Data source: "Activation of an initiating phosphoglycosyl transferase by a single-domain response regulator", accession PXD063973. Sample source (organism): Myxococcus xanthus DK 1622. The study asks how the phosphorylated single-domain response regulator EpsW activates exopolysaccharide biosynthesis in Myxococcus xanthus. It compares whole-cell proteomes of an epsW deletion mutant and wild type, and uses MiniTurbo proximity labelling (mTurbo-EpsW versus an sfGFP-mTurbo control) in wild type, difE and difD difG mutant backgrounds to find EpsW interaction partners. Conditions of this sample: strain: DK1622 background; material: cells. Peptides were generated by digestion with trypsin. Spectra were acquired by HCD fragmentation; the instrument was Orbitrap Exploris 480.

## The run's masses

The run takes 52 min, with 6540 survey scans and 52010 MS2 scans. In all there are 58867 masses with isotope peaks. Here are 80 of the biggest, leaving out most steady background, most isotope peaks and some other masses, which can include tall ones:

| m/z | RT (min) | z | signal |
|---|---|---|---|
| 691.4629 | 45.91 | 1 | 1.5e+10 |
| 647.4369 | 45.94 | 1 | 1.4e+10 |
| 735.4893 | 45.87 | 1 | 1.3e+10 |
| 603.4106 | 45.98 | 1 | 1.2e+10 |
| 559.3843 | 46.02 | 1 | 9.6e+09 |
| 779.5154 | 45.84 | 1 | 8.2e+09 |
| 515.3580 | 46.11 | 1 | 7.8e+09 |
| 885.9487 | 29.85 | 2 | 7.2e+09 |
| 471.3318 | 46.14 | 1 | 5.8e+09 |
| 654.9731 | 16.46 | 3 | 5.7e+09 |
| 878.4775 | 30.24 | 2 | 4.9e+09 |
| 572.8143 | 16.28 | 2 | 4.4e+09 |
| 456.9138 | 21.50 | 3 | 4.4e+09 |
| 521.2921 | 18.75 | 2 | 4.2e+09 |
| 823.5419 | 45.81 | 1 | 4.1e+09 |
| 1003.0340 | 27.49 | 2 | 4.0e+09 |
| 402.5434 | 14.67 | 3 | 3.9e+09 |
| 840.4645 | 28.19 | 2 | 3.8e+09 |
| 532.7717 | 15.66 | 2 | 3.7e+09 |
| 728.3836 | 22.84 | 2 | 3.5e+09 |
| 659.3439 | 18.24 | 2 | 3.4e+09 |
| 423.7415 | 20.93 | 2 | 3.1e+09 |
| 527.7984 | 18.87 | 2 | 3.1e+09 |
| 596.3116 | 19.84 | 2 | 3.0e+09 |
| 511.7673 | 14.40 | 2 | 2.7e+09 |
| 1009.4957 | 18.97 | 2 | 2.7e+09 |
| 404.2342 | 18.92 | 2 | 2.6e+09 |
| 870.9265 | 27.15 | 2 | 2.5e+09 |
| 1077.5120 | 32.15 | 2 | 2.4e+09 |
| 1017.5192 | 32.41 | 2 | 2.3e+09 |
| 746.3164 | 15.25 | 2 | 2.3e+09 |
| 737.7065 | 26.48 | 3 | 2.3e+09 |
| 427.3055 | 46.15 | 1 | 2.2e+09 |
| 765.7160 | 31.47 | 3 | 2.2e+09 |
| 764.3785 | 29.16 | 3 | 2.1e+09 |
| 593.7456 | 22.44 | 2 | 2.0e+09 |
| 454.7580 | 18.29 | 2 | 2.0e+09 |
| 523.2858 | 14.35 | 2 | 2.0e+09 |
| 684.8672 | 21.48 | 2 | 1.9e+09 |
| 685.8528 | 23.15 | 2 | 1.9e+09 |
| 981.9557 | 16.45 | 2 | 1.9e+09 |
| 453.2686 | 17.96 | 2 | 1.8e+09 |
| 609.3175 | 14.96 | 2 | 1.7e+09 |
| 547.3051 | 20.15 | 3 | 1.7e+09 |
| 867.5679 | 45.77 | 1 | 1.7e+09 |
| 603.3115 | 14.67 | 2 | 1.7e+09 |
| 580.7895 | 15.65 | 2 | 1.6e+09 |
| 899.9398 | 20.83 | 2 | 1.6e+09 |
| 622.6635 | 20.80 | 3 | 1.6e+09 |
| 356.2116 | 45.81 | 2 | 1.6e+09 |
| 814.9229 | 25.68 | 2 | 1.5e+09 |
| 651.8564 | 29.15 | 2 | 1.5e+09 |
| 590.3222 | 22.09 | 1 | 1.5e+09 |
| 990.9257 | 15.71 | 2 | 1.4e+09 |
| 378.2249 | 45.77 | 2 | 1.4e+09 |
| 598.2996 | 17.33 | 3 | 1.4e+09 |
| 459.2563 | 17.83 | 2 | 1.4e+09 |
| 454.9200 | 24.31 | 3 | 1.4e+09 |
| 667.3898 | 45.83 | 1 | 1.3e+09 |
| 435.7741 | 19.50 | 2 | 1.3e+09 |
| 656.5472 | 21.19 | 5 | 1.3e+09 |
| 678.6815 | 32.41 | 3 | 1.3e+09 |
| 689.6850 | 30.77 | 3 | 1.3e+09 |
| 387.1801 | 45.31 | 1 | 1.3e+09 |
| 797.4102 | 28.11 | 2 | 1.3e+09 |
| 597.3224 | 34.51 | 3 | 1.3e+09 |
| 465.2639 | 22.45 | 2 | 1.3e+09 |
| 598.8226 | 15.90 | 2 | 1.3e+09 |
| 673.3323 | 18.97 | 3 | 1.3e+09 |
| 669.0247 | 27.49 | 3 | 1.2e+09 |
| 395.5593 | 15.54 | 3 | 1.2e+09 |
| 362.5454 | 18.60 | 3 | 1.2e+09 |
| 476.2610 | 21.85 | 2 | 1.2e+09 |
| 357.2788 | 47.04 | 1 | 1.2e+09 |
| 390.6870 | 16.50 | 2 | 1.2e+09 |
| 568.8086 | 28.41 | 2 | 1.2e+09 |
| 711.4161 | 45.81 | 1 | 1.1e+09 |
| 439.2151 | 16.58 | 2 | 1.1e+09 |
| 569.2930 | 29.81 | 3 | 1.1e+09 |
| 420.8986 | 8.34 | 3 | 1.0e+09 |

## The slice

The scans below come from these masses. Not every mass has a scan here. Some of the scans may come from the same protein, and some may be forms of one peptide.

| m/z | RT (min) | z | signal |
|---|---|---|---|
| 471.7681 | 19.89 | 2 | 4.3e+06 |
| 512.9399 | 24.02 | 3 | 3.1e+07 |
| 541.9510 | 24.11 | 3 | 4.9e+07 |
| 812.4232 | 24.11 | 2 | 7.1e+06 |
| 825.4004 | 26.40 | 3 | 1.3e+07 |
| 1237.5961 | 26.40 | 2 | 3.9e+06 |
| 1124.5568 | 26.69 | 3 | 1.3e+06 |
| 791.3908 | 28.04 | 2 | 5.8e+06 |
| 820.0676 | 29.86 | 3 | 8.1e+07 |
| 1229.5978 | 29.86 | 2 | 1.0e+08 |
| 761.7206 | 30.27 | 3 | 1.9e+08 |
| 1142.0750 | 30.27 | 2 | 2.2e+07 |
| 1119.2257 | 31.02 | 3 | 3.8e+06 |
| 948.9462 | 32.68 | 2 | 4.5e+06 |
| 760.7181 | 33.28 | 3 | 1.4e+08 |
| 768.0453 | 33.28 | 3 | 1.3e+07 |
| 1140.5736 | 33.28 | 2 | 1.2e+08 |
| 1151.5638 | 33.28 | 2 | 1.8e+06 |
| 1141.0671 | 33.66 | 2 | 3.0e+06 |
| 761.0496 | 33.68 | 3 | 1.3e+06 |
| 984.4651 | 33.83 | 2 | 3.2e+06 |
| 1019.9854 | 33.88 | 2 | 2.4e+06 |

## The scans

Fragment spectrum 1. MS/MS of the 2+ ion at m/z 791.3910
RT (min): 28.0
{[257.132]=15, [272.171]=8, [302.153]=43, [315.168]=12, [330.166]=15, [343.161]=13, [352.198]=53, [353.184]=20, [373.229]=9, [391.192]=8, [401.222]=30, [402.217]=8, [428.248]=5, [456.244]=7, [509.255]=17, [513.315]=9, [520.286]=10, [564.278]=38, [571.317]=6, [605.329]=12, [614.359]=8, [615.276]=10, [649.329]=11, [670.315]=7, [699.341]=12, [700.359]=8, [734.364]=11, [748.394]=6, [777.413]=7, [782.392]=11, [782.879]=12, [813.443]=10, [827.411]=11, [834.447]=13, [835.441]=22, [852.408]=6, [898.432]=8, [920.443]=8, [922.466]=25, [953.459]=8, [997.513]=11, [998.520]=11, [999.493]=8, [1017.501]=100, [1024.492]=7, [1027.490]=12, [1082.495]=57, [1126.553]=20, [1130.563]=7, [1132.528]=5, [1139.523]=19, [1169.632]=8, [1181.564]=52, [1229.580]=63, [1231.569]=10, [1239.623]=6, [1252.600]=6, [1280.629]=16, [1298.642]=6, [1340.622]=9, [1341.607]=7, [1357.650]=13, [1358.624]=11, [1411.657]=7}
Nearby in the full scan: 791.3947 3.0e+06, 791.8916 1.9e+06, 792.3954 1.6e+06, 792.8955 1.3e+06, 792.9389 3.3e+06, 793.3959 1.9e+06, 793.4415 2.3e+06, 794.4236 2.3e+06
Ions assigned: y2 = 272.171, b3 = 302.153, int. VET = 330.166, a4 = 373.229, b4 = 401.222, y3-NH3 = 402.217, y4 = 520.286, y5 = 649.329, y6 = 748.394, parent-H2O 2+ = 782.392, parent-NH3 2+ = 782.879, y7 = 835.441, y8 = 922.466, y9 = 1082.495, y10 = 1181.564, y11 = 1280.629, y12 = 1411.657
Candidates, best first: {"AVMVVC[Carbamidomethyl]SSVETFRP": "99%"}

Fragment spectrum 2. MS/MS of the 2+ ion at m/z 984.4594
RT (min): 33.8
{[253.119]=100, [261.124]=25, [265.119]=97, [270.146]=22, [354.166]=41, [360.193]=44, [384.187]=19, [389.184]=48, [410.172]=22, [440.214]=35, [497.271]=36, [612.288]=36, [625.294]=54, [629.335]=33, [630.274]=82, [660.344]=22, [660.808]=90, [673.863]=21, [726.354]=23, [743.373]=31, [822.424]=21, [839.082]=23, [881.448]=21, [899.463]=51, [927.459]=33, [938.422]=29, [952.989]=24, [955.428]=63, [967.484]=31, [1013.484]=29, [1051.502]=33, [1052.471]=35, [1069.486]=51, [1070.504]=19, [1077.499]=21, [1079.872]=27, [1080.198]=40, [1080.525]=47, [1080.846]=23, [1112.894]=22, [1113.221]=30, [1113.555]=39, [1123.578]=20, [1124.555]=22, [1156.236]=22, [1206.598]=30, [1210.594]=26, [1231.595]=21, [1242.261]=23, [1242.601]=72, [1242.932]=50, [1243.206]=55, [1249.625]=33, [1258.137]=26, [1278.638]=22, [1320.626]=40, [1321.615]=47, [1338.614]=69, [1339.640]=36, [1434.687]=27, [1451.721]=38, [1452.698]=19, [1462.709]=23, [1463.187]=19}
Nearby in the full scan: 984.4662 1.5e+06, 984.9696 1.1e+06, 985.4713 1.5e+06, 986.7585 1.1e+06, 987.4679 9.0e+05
Ions assigned: y2 = 253.119, int. PTA = 270.146, y3 = 354.166, int. NPTA = 384.187, int. PDIN = 440.214, b6 = 630.274, y8-H2O = 881.448, y8 = 899.463, b9-NH3 = 938.422, b9 = 955.428, y9 = 1013.484, b10-NH3 = 1052.471, b10 = 1069.486, b13-H2O = 1320.626, b13-NH3 = 1321.615, b13 = 1338.614, b14-NH3 = 1434.687, b14 = 1451.721
Candidates, best first: {"ALDENSPDINPTALYTYA": "85%"}

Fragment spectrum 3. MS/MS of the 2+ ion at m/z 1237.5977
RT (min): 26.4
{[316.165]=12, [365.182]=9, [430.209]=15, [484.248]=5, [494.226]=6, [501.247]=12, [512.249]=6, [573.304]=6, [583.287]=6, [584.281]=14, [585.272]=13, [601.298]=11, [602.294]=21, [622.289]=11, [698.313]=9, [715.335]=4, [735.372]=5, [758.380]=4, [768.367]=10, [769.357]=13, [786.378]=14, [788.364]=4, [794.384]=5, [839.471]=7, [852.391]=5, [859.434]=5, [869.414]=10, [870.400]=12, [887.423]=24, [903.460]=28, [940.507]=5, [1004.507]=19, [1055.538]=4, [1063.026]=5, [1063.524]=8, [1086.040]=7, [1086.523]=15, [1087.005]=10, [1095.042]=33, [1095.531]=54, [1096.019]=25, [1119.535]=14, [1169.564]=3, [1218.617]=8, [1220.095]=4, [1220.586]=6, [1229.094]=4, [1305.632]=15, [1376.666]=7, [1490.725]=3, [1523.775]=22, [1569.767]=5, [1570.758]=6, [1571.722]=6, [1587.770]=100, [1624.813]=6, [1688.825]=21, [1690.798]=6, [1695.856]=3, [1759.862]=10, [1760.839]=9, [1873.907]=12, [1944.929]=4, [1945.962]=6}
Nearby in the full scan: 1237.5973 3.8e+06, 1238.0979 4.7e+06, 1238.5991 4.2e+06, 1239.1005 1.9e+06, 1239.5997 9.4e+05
Ions assigned: int. PFA = 316.165, y3 = 365.182, int. PFAN = 430.209, y4 = 494.226, int. PFANA = 501.247, b5-H2O = 512.249, a6 = 573.304, b6-H2O = 583.287, b6 = 601.298, int. PFANAT = 602.294, y5 = 622.289, b7-NH3 = 698.313, b7 = 715.335, y6 = 735.372, a8 = 758.380, b8-H2O = 768.367, b8-NH3 = 769.357, b8 = 786.378, y15 2+ = 794.384, a9 = 859.434, b9-H2O = 869.414, b9-NH3 = 870.400, b9 = 887.423, y8 = 903.460, y9-CH4SO = 940.507, y9 = 1004.507, y10-CH4SO = 1055.538, y21-CH4SO 2+ = 1063.026, y21-CH4SO 2+ isotope = 1063.524, y21-H2O 2+ = 1086.040, y21-NH3 2+ = 1086.523, y21 2+ = 1095.042, y10 = 1119.535, b12 = 1169.564, y11 = 1218.617, parent-NH3 2+ = 1229.094, y12 = 1305.632, y13 = 1376.666, y14 = 1490.725, y15-CH4SO = 1523.775, y15-H2O = 1569.767, y15-NH3 = 1570.758, b16 = 1571.722, y15 = 1587.770, y16-CH4SO = 1624.813, y16 = 1688.825, y17-CH4SO = 1695.856, y17 = 1759.862, y18 = 1873.907, y19 = 1944.929
Candidates, best first: {"EGVPFANATPNASVDTPALQEM[Oxidation]AK": "99%"}

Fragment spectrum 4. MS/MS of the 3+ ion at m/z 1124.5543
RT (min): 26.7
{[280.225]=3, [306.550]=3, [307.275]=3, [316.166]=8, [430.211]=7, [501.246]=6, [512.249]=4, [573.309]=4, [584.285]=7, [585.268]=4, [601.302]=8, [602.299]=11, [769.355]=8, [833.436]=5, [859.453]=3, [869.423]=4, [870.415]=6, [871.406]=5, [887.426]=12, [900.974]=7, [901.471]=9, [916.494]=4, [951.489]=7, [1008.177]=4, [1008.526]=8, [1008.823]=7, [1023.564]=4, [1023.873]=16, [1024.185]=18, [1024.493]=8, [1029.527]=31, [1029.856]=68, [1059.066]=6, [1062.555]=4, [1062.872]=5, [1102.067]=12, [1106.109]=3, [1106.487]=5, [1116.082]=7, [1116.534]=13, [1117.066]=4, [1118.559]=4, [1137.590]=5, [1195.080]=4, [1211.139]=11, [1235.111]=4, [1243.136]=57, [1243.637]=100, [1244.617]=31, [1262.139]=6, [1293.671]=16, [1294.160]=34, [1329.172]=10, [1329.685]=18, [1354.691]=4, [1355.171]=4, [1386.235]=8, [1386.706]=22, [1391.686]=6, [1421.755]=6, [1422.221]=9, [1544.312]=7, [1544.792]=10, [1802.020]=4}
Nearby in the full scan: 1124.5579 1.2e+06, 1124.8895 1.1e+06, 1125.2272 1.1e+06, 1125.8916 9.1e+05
Relative to scan 3, the neutral mass is about 897.46 Da heavier. Shared peaks include scan 3's b6 and b9. Shifted by that mass, divided by the ion's charge: that scan's y4 to 1391.686 (y13 here), y15 2+ to 1243.136 (y24 2+ here).
Ions assigned: int. PFA = 316.166, int. PFAN = 430.211, int. PFANA = 501.246, b5-H2O = 512.249, a6 = 573.309, b6 = 601.302, int. PFANAT = 602.299, b8-NH3 = 769.355, b9-H2O = 869.423, b9-NH3 = 870.415, b9 = 887.426, y17 2+ = 900.974, y17 2+ isotope = 901.471, y9 = 916.494, y18 2+ = 951.489, y21 2+ = 1102.067, parent-H2O 3+ = 1118.559, y22 2+ = 1137.590, y24-CH4SO 2+ = 1211.139, y24 2+ = 1243.136, y24 2+ isotope = 1243.637, y12-H2O = 1244.617, y25 2+ = 1293.671, y26 2+ = 1329.172, y26 2+ isotope = 1329.685, y13 = 1391.686
Candidates, best first: {"EGVPFANATPNASVDTPALQEM[Oxidation]AKQESVAVAGR": "90%"}

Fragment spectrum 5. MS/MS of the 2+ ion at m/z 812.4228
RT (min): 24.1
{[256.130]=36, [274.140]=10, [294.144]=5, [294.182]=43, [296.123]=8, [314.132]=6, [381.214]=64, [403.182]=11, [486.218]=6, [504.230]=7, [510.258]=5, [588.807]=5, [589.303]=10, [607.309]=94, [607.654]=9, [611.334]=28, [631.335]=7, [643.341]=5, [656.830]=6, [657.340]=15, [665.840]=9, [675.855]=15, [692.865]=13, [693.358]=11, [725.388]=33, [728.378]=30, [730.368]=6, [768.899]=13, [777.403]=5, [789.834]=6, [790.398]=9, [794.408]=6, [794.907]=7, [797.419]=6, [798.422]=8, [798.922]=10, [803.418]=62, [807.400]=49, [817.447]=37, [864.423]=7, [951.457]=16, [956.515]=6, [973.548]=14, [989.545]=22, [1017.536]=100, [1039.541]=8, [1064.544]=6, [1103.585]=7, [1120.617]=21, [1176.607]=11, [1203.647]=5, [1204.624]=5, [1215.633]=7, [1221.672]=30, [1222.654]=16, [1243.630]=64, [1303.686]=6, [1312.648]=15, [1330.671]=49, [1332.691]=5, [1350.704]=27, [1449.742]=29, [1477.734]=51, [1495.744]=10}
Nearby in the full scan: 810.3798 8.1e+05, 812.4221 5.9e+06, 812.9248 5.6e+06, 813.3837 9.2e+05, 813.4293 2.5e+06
Ions assigned: b3-H2O = 256.130, b3 = 274.140, y2 = 294.182, y3 = 381.214, b4 = 403.182, b5-H2O = 486.218, b5 = 504.230, y4 = 510.258, y5-H2O = 589.303, y5 = 607.309, y10 2+ = 611.334, b12-H2O 2+ = 656.830, b12 2+ = 665.840, y11 2+ = 675.855, y12 2+ = 725.388, b13-H2O 2+ = 730.368, parent-H2O 2+ = 803.418, b7 = 807.400, y7 = 817.447, y8-NH3 = 956.515, y8 = 973.548, a9 = 989.545, b9 = 1017.536, y9-NH3 = 1103.585, y9 = 1120.617, y10-H2O = 1203.647, a11 = 1215.633, y10 = 1221.672, b11 = 1243.630, b12-H2O = 1312.648, b12 = 1330.671, y11-H2O = 1332.691, y11 = 1350.704, a13 = 1449.742, b13 = 1477.734
Candidates, best first: {"SSVETFRPLPESFK": "99%"}

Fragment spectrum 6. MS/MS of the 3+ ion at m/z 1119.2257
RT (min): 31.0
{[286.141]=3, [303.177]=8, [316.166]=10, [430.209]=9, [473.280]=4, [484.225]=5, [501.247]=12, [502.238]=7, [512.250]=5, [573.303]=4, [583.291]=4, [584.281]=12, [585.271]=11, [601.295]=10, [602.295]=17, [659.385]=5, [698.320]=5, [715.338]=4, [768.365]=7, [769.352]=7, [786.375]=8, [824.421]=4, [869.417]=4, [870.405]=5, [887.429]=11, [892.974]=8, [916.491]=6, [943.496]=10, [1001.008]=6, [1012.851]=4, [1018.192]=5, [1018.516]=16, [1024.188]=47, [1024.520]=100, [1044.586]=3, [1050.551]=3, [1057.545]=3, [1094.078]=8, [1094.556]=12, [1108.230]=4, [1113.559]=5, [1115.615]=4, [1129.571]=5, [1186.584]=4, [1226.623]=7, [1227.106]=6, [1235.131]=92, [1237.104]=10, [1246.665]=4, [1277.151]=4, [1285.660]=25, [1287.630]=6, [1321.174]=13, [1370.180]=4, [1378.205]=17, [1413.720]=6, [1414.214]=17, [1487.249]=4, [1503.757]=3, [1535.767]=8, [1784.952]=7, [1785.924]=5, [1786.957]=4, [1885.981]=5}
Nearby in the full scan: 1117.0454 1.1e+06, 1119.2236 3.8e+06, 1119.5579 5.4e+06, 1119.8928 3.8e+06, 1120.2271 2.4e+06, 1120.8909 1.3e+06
Compared with scan 4, the neutral mass is about 15.99 Da lighter. The peaks in common include that scan's b6, b9 and y9. Shifted by that mass, divided by the ion's charge: that scan's y17 2+ to 892.974, y18 2+ to 943.496, y21 2+ to 1094.078, y24 2+ to 1235.131, y25 2+ to 1285.660.
Ions assigned: b3 = 286.141, y3 = 303.177, int. PFA = 316.166, int. PFAN = 430.209, y5 = 473.280, int. PFANA = 501.247, int. LQEM = 502.238, b5-H2O = 512.250, a6 = 573.303, b6-H2O = 583.291, b6 = 601.295, int. PFANAT = 602.295, y7 = 659.385, b7-NH3 = 698.320, b7 = 715.338, b8-H2O = 768.365, b8-NH3 = 769.352, b8 = 786.375, b9-H2O = 869.417, b9-NH3 = 870.405, b9 = 887.429, y17 2+ = 892.974, y9 = 916.491, y18 2+ = 943.496, y19 2+ = 1001.008, y30 3+ = 1024.188, y30 3+ isotope = 1024.520, y10 = 1044.586, y20 2+ = 1050.551, y21 2+ = 1094.078, parent-NH3 3+ = 1113.559, y11 = 1115.615, y22 2+ = 1129.571, y23 2+ = 1186.584, y24-NH3 2+ = 1226.623, y24 2+ = 1235.131, y12 = 1246.665, y25-NH3 2+ = 1277.151, y25 2+ = 1285.660, y26 2+ = 1321.174, y27 2+ = 1378.205, y28 2+ = 1413.720, y28 2+ isotope = 1414.214, y29 2+ = 1487.249, y14 = 1503.757, y30 2+ = 1535.767, y17 = 1784.952, y18 = 1885.981
Candidates, best first: {"EGVPFANATPNASVDTPALQEMAKQESVAVAGR": "99%"}

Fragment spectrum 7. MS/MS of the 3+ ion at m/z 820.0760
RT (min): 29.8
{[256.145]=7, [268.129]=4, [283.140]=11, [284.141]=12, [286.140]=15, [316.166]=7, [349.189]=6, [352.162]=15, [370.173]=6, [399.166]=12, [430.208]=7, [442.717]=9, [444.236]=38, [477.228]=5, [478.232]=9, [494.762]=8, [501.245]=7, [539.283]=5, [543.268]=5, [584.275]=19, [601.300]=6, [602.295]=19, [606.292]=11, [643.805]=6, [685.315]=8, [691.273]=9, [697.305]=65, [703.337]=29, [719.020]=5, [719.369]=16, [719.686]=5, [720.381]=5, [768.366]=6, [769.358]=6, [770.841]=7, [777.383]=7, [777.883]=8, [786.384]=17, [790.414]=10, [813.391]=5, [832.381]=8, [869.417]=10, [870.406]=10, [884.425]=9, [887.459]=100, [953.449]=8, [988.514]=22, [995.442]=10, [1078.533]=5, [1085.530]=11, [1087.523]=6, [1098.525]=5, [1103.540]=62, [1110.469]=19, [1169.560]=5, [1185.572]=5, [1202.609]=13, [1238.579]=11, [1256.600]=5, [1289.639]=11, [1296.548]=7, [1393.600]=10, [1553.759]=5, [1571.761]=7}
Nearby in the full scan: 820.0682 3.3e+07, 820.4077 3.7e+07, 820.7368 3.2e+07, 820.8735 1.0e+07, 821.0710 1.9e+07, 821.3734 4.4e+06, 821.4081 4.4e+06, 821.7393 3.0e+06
Against scan 3, the neutral mass is about 15.97 Da lighter. The peaks in common include scan 3's b6, b8 and b12. Moved by the same mass: scan 3's y9 to 988.514, y10 to 1103.540, y12 to 1289.639.
Ions assigned: b3-H2O = 268.129, int. PNA = 283.140, b3 = 286.140, int. PFA = 316.166, y3 = 349.189, int. PNAS = 370.173, int. PFAN = 430.208, y8 2+ = 444.236, y4 = 478.232, y9 2+ = 494.762, int. PFANA = 501.245, int. PALQE = 539.283, y10-H2O 2+ = 543.268, b6 = 601.300, int. PFANAT = 602.295, y5 = 606.292, y6 = 719.369, b8-H2O = 768.366, b8-NH3 = 769.358, y15-H2O 2+ = 777.383, y15-NH3 2+ = 777.883, b8 = 786.384, y7 = 790.414, b9-H2O = 869.417, b9-NH3 = 870.406, y8 = 887.459, y9 = 988.514, y21-NH3 2+ = 1078.533, y10-H2O = 1085.530, b11 = 1098.525, y10 = 1103.540, b12 = 1169.560, y11-NH3 = 1185.572, y11 = 1202.609, b13-H2O = 1238.579, b13 = 1256.600, y12 = 1289.639, y15-H2O = 1553.759
Candidates, best first: {"EGVPFANATPNASVDTPALQEMAK": "90%"}

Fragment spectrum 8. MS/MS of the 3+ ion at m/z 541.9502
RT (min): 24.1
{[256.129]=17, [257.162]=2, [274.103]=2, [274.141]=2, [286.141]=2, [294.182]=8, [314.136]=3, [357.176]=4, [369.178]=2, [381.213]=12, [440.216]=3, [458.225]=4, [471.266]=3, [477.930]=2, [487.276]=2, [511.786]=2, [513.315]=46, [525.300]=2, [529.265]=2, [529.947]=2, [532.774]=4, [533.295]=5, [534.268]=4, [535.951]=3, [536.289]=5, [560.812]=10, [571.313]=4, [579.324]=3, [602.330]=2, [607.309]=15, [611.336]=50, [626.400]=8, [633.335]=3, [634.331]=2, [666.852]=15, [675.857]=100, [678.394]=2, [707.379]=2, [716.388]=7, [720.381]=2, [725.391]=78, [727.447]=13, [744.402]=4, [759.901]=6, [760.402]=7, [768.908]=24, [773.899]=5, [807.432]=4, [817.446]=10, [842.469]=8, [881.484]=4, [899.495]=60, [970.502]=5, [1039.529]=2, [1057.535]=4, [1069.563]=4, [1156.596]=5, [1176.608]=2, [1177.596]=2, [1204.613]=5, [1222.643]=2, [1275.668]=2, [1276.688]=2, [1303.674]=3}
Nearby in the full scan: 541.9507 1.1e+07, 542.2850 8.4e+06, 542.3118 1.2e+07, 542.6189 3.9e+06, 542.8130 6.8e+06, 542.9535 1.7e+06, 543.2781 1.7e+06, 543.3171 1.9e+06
The same neutral mass as scan 5, at another charge and at about the same time. Shared peaks include that scan's b3, y2, y3, y5, y7, y10 2+, y11 2+ and y12 2+.
Ions assigned: b3-H2O = 256.129, b3 = 274.141, y2 = 294.182, int. PES = 314.136, y3 = 381.213, y8 2+ = 487.276, int. ETFR = 534.268, parent-H2O 3+ = 535.951, parent-H2O 3+ isotope = 536.289, y9 2+ = 560.812, y10-H2O 2+ = 602.330, y5 = 607.309, y10 2+ = 611.336, y11-H2O 2+ = 666.852, y11 2+ = 675.857, y12-H2O 2+ = 716.388, y12 2+ = 725.391, y13-H2O 2+ = 759.901, y13-H2O 2+ isotope = 760.402, y13 2+ = 768.908, y7 = 817.446
Candidates, best first: {"SSVETFRPLPESFK": "99%"}

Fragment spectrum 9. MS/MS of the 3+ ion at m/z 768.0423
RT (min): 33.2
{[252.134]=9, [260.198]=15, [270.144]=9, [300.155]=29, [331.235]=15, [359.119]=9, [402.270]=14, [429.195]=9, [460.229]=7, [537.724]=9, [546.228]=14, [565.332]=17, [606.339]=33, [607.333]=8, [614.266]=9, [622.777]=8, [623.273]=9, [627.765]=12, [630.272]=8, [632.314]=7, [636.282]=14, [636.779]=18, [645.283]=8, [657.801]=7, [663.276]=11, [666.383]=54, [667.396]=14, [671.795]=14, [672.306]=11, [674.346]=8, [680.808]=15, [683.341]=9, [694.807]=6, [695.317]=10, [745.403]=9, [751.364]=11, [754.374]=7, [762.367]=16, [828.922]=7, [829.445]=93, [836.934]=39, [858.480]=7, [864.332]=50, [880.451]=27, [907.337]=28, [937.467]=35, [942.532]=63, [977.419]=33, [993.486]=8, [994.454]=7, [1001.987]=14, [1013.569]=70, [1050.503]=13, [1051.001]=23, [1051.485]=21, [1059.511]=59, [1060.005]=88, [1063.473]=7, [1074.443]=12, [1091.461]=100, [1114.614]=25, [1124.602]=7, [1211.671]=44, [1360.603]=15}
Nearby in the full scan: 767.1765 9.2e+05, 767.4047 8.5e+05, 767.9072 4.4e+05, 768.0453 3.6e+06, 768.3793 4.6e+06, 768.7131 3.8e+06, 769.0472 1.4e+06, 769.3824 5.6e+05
Ions assigned: int. PTA-H2O = 252.134, y2 = 260.198, int. PTA = 270.144, b3 = 300.155, y3 = 331.235, int. DEN = 359.119, y4 = 402.270, b4 = 429.195, y5 = 565.332, y11 2+ = 606.339, b6 = 630.272, y6 = 666.383, parent-NH3 3+ = 762.367, y7 = 829.445, y15 2+ = 836.934, b8 = 864.332, y16 2+ = 880.451, y17 2+ = 937.467, y8 = 942.532, b9 = 977.419, y18-NH3 2+ = 993.486, y18 2+ = 1001.987, y9 = 1013.569, y19-H2O 2+ = 1050.503, y19-NH3 2+ = 1051.001, y19 2+ = 1059.511, y19 2+ isotope = 1060.005, a10 = 1063.473, b10-NH3 = 1074.443, b10 = 1091.461, y10 = 1114.614, y11 = 1211.671, b13 = 1360.603
Candidates, best first: {"ALDENSPDINPTALYTYAAIK with a sodium ion in place of a proton (+21.982 Da); the site is not settled": "90%"}

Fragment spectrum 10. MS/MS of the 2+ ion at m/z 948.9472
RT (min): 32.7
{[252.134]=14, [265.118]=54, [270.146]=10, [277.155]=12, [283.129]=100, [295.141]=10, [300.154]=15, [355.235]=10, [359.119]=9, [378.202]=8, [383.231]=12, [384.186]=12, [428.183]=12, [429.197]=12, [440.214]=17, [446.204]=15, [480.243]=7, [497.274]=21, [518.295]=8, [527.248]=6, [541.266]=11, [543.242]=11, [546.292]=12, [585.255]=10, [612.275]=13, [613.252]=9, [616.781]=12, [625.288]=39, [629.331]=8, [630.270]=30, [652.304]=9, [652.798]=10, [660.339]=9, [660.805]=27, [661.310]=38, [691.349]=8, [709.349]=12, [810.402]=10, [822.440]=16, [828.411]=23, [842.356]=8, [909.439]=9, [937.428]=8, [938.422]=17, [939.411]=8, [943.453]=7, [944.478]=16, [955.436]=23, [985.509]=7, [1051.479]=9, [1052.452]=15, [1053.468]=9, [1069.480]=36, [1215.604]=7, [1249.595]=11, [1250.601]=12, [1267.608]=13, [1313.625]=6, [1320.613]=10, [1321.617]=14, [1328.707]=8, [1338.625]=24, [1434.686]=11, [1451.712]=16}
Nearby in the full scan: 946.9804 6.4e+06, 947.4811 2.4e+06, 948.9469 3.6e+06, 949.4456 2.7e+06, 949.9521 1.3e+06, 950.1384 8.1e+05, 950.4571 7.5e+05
Compared with scan 2, the neutral mass is about 71.02 Da lighter. Shared peaks include scan 2's b6, b9, b10, b13 and b14.
Ions assigned: int. PTA-H2O = 252.134, y2-H2O = 265.118, int. PTA = 270.146, int. LY = 277.155, y2 = 283.129, b3 = 300.154, int. DEN = 359.119, int. LYT = 378.202, int. PTAL = 383.231, int. NPTA = 384.186, y3-H2O = 428.183, b4 = 429.197, int. PDIN = 440.214, y4-H2O = 541.266, b5 = 543.242, int. PTALY = 546.292, b6-NH3 = 613.252, b6 = 630.270, y7-H2O = 810.402, y7 = 828.411, b8 = 842.356, b9-H2O = 937.428, b9-NH3 = 938.422, b9 = 955.436, b10-H2O = 1051.479, b10-NH3 = 1052.452, b10 = 1069.480, y11-H2O = 1249.595, y11-NH3 = 1250.601, y11 = 1267.608, b13-H2O = 1320.613, b13-H2O isotope = 1321.617, b13 = 1338.625, b14-NH3 = 1434.686, b14 = 1451.712
Candidates, best first: {"ALDENSPDINPTALYTY": "99%"}

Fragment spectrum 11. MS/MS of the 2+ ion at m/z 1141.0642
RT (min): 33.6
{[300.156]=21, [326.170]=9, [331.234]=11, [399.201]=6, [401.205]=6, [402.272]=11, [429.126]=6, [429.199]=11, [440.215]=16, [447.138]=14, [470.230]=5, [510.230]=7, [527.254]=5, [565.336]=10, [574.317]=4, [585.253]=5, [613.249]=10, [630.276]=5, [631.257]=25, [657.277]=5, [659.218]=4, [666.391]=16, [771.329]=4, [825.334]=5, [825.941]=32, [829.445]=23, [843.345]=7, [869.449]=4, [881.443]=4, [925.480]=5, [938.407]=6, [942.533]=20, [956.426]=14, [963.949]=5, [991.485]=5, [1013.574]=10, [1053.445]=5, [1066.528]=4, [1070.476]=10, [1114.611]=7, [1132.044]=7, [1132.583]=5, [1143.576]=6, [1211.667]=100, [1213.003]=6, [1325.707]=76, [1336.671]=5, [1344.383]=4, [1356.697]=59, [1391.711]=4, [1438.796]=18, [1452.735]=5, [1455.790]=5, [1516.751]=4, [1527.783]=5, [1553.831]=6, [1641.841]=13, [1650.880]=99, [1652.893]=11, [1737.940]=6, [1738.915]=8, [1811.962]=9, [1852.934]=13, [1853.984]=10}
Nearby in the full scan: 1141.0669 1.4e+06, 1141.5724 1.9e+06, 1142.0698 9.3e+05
Relative to scan 9, the neutral mass is about 20.99 Da lighter. The peaks in common include scan 9's y4, y5, y6, y7, y8, y9, y10 and y11. Moved by the same mass, divided by the ion's charge: that scan's b8 to 843.345, b9 to 956.426, b10 to 1070.476, y18 2+ to 991.485.
Ions assigned: b3 = 300.156, int. PDI = 326.170, y3 = 331.234, a4 = 401.205, y4 = 402.272, b4 = 429.199, int. PDIN = 440.215, int. DEN[Deamidated]S = 447.138, y5 = 565.336, b6-H2O = 613.249, b6 = 631.257, y6 = 666.391, b8-H2O = 825.334, y15 2+ = 825.941, y7 = 829.445, b8 = 843.345, y16 2+ = 869.449, b9-H2O = 938.407, y8 = 942.533, b9 = 956.426, y18 2+ = 991.485, y9 = 1013.574, b10-NH3 = 1053.445, b10 = 1070.476, y10 = 1114.611, parent-H2O 2+ = 1132.044, y11 = 1211.667, y12 = 1325.707, y13 = 1438.796, y14 = 1553.831, y15 = 1650.880, y17 = 1852.934
Candidates, best first: {"ALDEN[Deamidated]SPDINPTALYTYAAIK": "95%"}

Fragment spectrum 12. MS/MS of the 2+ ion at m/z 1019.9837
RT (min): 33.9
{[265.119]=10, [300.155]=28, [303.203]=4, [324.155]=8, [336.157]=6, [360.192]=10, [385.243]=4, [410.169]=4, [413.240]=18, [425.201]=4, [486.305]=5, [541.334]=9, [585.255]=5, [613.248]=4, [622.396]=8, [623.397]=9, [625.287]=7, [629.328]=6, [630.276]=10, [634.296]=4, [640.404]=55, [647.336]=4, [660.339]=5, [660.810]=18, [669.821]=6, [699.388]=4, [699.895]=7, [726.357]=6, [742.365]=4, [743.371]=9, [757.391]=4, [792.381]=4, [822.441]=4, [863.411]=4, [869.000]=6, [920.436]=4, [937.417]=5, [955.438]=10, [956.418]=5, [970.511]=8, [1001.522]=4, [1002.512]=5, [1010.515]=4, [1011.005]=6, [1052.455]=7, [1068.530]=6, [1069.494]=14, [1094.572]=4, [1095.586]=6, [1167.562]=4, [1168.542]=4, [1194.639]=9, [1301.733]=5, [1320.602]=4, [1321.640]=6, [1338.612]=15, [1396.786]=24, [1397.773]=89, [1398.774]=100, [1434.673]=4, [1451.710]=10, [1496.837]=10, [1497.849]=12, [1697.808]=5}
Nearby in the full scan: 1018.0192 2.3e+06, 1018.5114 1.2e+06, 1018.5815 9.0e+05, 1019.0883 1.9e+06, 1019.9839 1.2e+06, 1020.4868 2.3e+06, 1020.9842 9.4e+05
Relative to scan 2, the neutral mass is about 71.05 Da heavier. Recurring here: that scan's b6, b9, b10, b13 and b14.
Ions assigned: b3 = 300.155, y3 = 324.155, y4 = 425.201, b6-NH3 = 613.248, b6 = 630.276, b9-H2O = 937.417, b9 = 955.438, b10-NH3 = 1052.455, b10 = 1069.494, b13-H2O = 1320.602, b13 = 1338.612, b14-NH3 = 1434.673, b14 = 1451.710, b16-H2O = 1697.808
Candidates, best first: {"ALDENSPDINPTALYTYAA": "90%"}

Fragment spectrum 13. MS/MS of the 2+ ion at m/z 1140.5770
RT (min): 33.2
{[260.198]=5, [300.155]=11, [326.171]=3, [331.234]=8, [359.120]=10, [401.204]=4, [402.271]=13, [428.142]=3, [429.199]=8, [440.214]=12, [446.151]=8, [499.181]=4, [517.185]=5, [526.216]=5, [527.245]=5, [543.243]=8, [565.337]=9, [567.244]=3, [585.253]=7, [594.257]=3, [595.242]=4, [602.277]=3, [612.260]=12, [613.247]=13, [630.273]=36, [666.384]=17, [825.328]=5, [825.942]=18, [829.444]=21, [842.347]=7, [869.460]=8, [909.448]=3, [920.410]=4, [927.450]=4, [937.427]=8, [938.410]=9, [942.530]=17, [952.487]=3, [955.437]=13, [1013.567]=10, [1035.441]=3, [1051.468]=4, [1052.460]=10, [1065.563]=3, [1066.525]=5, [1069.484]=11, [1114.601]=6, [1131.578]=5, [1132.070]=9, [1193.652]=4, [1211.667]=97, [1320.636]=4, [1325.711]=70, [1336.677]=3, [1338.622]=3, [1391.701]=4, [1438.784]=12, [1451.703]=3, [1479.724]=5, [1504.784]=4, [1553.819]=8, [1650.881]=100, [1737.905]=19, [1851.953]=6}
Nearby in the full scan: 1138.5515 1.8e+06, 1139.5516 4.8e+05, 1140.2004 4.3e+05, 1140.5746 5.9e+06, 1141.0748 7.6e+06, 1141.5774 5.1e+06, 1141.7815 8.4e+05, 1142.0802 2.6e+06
Compared with scan 11, the neutral mass is about 0.97 Da lighter. Shared peaks include that scan's y9, y11, y12, y13, y14, y15, y15 2+ and y16 2+. Shifted by that mass: scan 11's b6 to 630.273, b9 to 955.437, b10 to 1069.484, y17 to 1851.953.
Ions assigned: y2 = 260.198, b3 = 300.155, int. PDI = 326.171, y3 = 331.234, int. DEN = 359.120, a4 = 401.204, y4 = 402.271, b4 = 429.199, int. PDIN = 440.214, int. DENS = 446.151, b5-NH3 = 526.216, b5 = 543.243, y5 = 565.337, a6 = 602.277, b6-H2O = 612.260, b6-NH3 = 613.247, b6 = 630.273, y6 = 666.384, b8-NH3 = 825.328, y15 2+ = 825.942, y7 = 829.444, b8 = 842.347, y16 2+ = 869.460, b9-H2O = 937.427, b9-NH3 = 938.410, y8 = 942.530, b9 = 955.437, y9 = 1013.567, b10-H2O = 1051.468, b10-NH3 = 1052.460, b10 = 1069.484, parent-H2O 2+ = 1131.578, parent-NH3 2+ = 1132.070, y11-H2O = 1193.652, y11 = 1211.667, y12 = 1325.711, b13 = 1338.622, y13 = 1438.784, b14 = 1451.703, y14 = 1553.819, y15 = 1650.881, y16 = 1737.905, y17 = 1851.953
Candidates, best first: {"ALDENSPDINPTALYTYAAIK": "99%"}

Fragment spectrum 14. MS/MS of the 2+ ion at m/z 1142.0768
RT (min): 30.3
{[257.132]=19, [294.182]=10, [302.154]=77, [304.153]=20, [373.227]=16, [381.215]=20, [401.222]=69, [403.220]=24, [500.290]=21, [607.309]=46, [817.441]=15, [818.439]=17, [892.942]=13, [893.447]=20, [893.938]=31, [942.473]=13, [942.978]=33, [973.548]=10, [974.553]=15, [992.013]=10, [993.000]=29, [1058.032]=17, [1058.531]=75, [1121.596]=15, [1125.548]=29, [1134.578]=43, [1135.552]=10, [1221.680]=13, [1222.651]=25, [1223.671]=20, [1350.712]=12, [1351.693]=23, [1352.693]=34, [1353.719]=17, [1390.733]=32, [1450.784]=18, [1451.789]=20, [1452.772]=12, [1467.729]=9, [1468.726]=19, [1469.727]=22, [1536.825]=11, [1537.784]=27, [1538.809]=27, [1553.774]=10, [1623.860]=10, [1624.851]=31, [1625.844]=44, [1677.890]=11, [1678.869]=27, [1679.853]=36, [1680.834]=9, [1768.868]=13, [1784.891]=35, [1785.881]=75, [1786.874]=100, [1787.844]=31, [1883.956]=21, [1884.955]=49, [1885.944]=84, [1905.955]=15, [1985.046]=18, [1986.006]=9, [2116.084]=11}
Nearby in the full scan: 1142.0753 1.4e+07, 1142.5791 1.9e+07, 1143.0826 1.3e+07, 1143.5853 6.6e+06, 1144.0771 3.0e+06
Against scan 5, this peptide measures about 659.31 Da heavier. Recurring here: that scan's y2, y3, y5, y7, y8, y10 and y11.
Ions assigned: y2 = 294.182, b3 = 302.154, a4 = 373.227, y3 = 381.215, b4 = 401.222, b5 = 500.290, y5 = 607.309, y7 = 817.441, b17-H2O 2+ = 942.978, y8 = 973.548, y10 = 1221.680, y11 = 1350.712, y13 = 1536.825, y14 = 1623.860, b17-H2O = 1884.955, b17-NH3 = 1885.944
Candidates, best first: {"AVMVVC[Carbamidomethyl]SSVETFRPLPESFK": "99%"}

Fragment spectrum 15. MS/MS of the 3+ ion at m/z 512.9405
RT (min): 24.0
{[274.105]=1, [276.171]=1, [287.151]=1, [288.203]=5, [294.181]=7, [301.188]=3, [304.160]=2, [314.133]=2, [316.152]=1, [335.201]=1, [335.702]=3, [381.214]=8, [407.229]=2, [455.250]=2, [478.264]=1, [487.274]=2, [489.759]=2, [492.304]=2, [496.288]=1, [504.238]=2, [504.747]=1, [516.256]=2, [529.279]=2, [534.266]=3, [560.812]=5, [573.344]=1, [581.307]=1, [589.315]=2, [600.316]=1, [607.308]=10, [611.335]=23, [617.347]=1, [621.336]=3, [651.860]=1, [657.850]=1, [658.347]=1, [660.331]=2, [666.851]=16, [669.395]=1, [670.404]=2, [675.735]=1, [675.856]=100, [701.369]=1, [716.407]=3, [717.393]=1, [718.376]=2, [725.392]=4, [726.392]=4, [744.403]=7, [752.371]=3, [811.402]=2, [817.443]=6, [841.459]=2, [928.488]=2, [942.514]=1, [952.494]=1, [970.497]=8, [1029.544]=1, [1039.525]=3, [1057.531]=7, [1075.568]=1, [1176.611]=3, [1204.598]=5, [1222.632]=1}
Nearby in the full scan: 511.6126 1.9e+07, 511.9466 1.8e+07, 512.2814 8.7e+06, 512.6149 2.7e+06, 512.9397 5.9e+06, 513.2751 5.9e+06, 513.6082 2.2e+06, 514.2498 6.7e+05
Against scan 8, this peptide measures about 87.03 Da lighter. Recurring here: that scan's y3, y5, y7, y8 2+, y9 2+, y10 2+, y11 2+ and y12 2+.
Ions assigned: y2-H2O = 276.171, y2 = 294.181, y5 2+ = 304.160, int. PES = 314.133, b3 = 316.152, y3 = 381.214, y8 2+ = 487.274, int. ETFR = 534.266, y9 2+ = 560.812, y5 = 607.308, y10 2+ = 611.335, y11-H2O 2+ = 666.851, y11 2+ = 675.856, y12 2+ = 725.392, y7 = 817.443
Candidates, best first: {"SVETFRPLPESFK": "99%"}

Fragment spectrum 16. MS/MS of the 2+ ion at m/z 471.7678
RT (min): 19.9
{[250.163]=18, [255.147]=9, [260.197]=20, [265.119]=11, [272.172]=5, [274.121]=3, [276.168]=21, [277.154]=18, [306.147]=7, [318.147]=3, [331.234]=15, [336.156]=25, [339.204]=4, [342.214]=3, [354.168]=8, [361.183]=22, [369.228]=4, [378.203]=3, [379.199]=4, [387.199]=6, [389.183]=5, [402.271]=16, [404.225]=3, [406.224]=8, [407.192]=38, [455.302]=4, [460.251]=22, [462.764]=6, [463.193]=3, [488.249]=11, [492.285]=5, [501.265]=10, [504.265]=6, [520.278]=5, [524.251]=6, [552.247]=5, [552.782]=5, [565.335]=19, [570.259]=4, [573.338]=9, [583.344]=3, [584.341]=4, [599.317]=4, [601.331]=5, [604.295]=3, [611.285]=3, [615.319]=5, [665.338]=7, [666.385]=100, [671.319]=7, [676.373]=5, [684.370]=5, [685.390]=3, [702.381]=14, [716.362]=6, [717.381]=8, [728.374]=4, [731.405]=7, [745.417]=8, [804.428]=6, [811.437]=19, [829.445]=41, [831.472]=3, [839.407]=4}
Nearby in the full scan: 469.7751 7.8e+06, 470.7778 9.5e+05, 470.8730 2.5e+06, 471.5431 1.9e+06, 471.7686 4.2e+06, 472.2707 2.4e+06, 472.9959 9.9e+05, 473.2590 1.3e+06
Relative to scan 13, the neutral mass is about 1337.62 Da lighter. Shared peaks include scan 13's y2, y3, y4, y5, y6 and y7.
Ions assigned: y2 = 260.197, int. YT = 265.119, b2 = 277.154, int. YAA = 306.147, int. TYA-H2O = 318.147, y3 = 331.234, int. TYA = 336.156, b3 = 378.203, y4 = 402.271, y7-H2O 2+ = 406.224, int. TYAA = 407.192, parent-H2O 2+ = 462.764, y5 = 565.335, y6 = 666.385, y7-H2O = 811.437, y7 = 829.445
Candidates, best first: {"LYTYAAIK": "99%"}

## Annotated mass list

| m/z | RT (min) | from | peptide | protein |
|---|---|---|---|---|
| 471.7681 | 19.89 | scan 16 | LYTYAAIK | Myo-inositol-1-phosphate synthase (Q1DF51) |
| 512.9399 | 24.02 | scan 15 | SVETFRPLPESFK | Myo-inositol-1-phosphate synthase (Q1DF51) |
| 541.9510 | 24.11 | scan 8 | SSVETFRPLPESFK | Myo-inositol-1-phosphate synthase (Q1DF51) |
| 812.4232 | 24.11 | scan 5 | SSVETFRPLPESFK | Myo-inositol-1-phosphate synthase (Q1DF51) |
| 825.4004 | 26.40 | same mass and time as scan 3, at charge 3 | EGVPFANATPNASVDTPALQEM[Oxidation]AK | Myo-inositol-1-phosphate synthase (Q1DF51) |
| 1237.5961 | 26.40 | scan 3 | EGVPFANATPNASVDTPALQEM[Oxidation]AK | Myo-inositol-1-phosphate synthase (Q1DF51) |
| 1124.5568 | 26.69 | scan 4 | EGVPFANATPNASVDTPALQEM[Oxidation]AKQESVAVAGR | Myo-inositol-1-phosphate synthase (Q1DF51) |
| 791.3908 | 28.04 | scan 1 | AVMVVC[Carbamidomethyl]SSVETFRP | Myo-inositol-1-phosphate synthase (Q1DF51) |
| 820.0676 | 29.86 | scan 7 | EGVPFANATPNASVDTPALQEMAK | Myo-inositol-1-phosphate synthase (Q1DF51) |
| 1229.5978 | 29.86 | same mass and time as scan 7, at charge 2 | EGVPFANATPNASVDTPALQEMAK | Myo-inositol-1-phosphate synthase (Q1DF51) |
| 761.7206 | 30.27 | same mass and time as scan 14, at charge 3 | AVMVVC[Carbamidomethyl]SSVETFRPLPESFK | Myo-inositol-1-phosphate synthase (Q1DF51) |
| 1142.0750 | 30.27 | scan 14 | AVMVVC[Carbamidomethyl]SSVETFRPLPESFK | Myo-inositol-1-phosphate synthase (Q1DF51) |
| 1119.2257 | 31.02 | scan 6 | EGVPFANATPNASVDTPALQEMAKQESVAVAGR | Myo-inositol-1-phosphate synthase (Q1DF51) |
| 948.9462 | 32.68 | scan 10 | ALDENSPDINPTALYTY | Myo-inositol-1-phosphate synthase (Q1DF51) |
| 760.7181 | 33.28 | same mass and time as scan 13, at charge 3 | ALDENSPDINPTALYTYAAIK | Myo-inositol-1-phosphate synthase (Q1DF51) |
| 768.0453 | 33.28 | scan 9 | ALDENSPDINPTALYTYAAIK + a sodium ion in place of a proton (+21.982 Da) (site open) | Myo-inositol-1-phosphate synthase (Q1DF51) |
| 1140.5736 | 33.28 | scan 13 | ALDENSPDINPTALYTYAAIK | Myo-inositol-1-phosphate synthase (Q1DF51) |
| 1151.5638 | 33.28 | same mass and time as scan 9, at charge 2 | ALDENSPDINPTALYTYAAIK plus a sodium ion in place of a proton (+21.982 Da), site not determined | Myo-inositol-1-phosphate synthase (Q1DF51) |
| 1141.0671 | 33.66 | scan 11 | ALDEN[Deamidated]SPDINPTALYTYAAIK | Myo-inositol-1-phosphate synthase (Q1DF51) |
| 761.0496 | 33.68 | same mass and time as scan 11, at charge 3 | ALDEN[Deamidated]SPDINPTALYTYAAIK | Myo-inositol-1-phosphate synthase (Q1DF51) |
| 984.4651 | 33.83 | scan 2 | ALDENSPDINPTALYTYA | Myo-inositol-1-phosphate synthase (Q1DF51) |
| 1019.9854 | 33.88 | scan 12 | ALDENSPDINPTALYTYAA | Myo-inositol-1-phosphate synthase (Q1DF51) |

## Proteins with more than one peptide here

- Scans 1, 2, 3, 4, 5, 6, 7, 8, 9, 10, 11, 12, 13, 14, 15 and 16: 11 peptides of Myo-inositol-1-phosphate synthase (MXAN_0452, Q1DF51). These scans cover residues 163-182 and 190-243 of its 444 residues.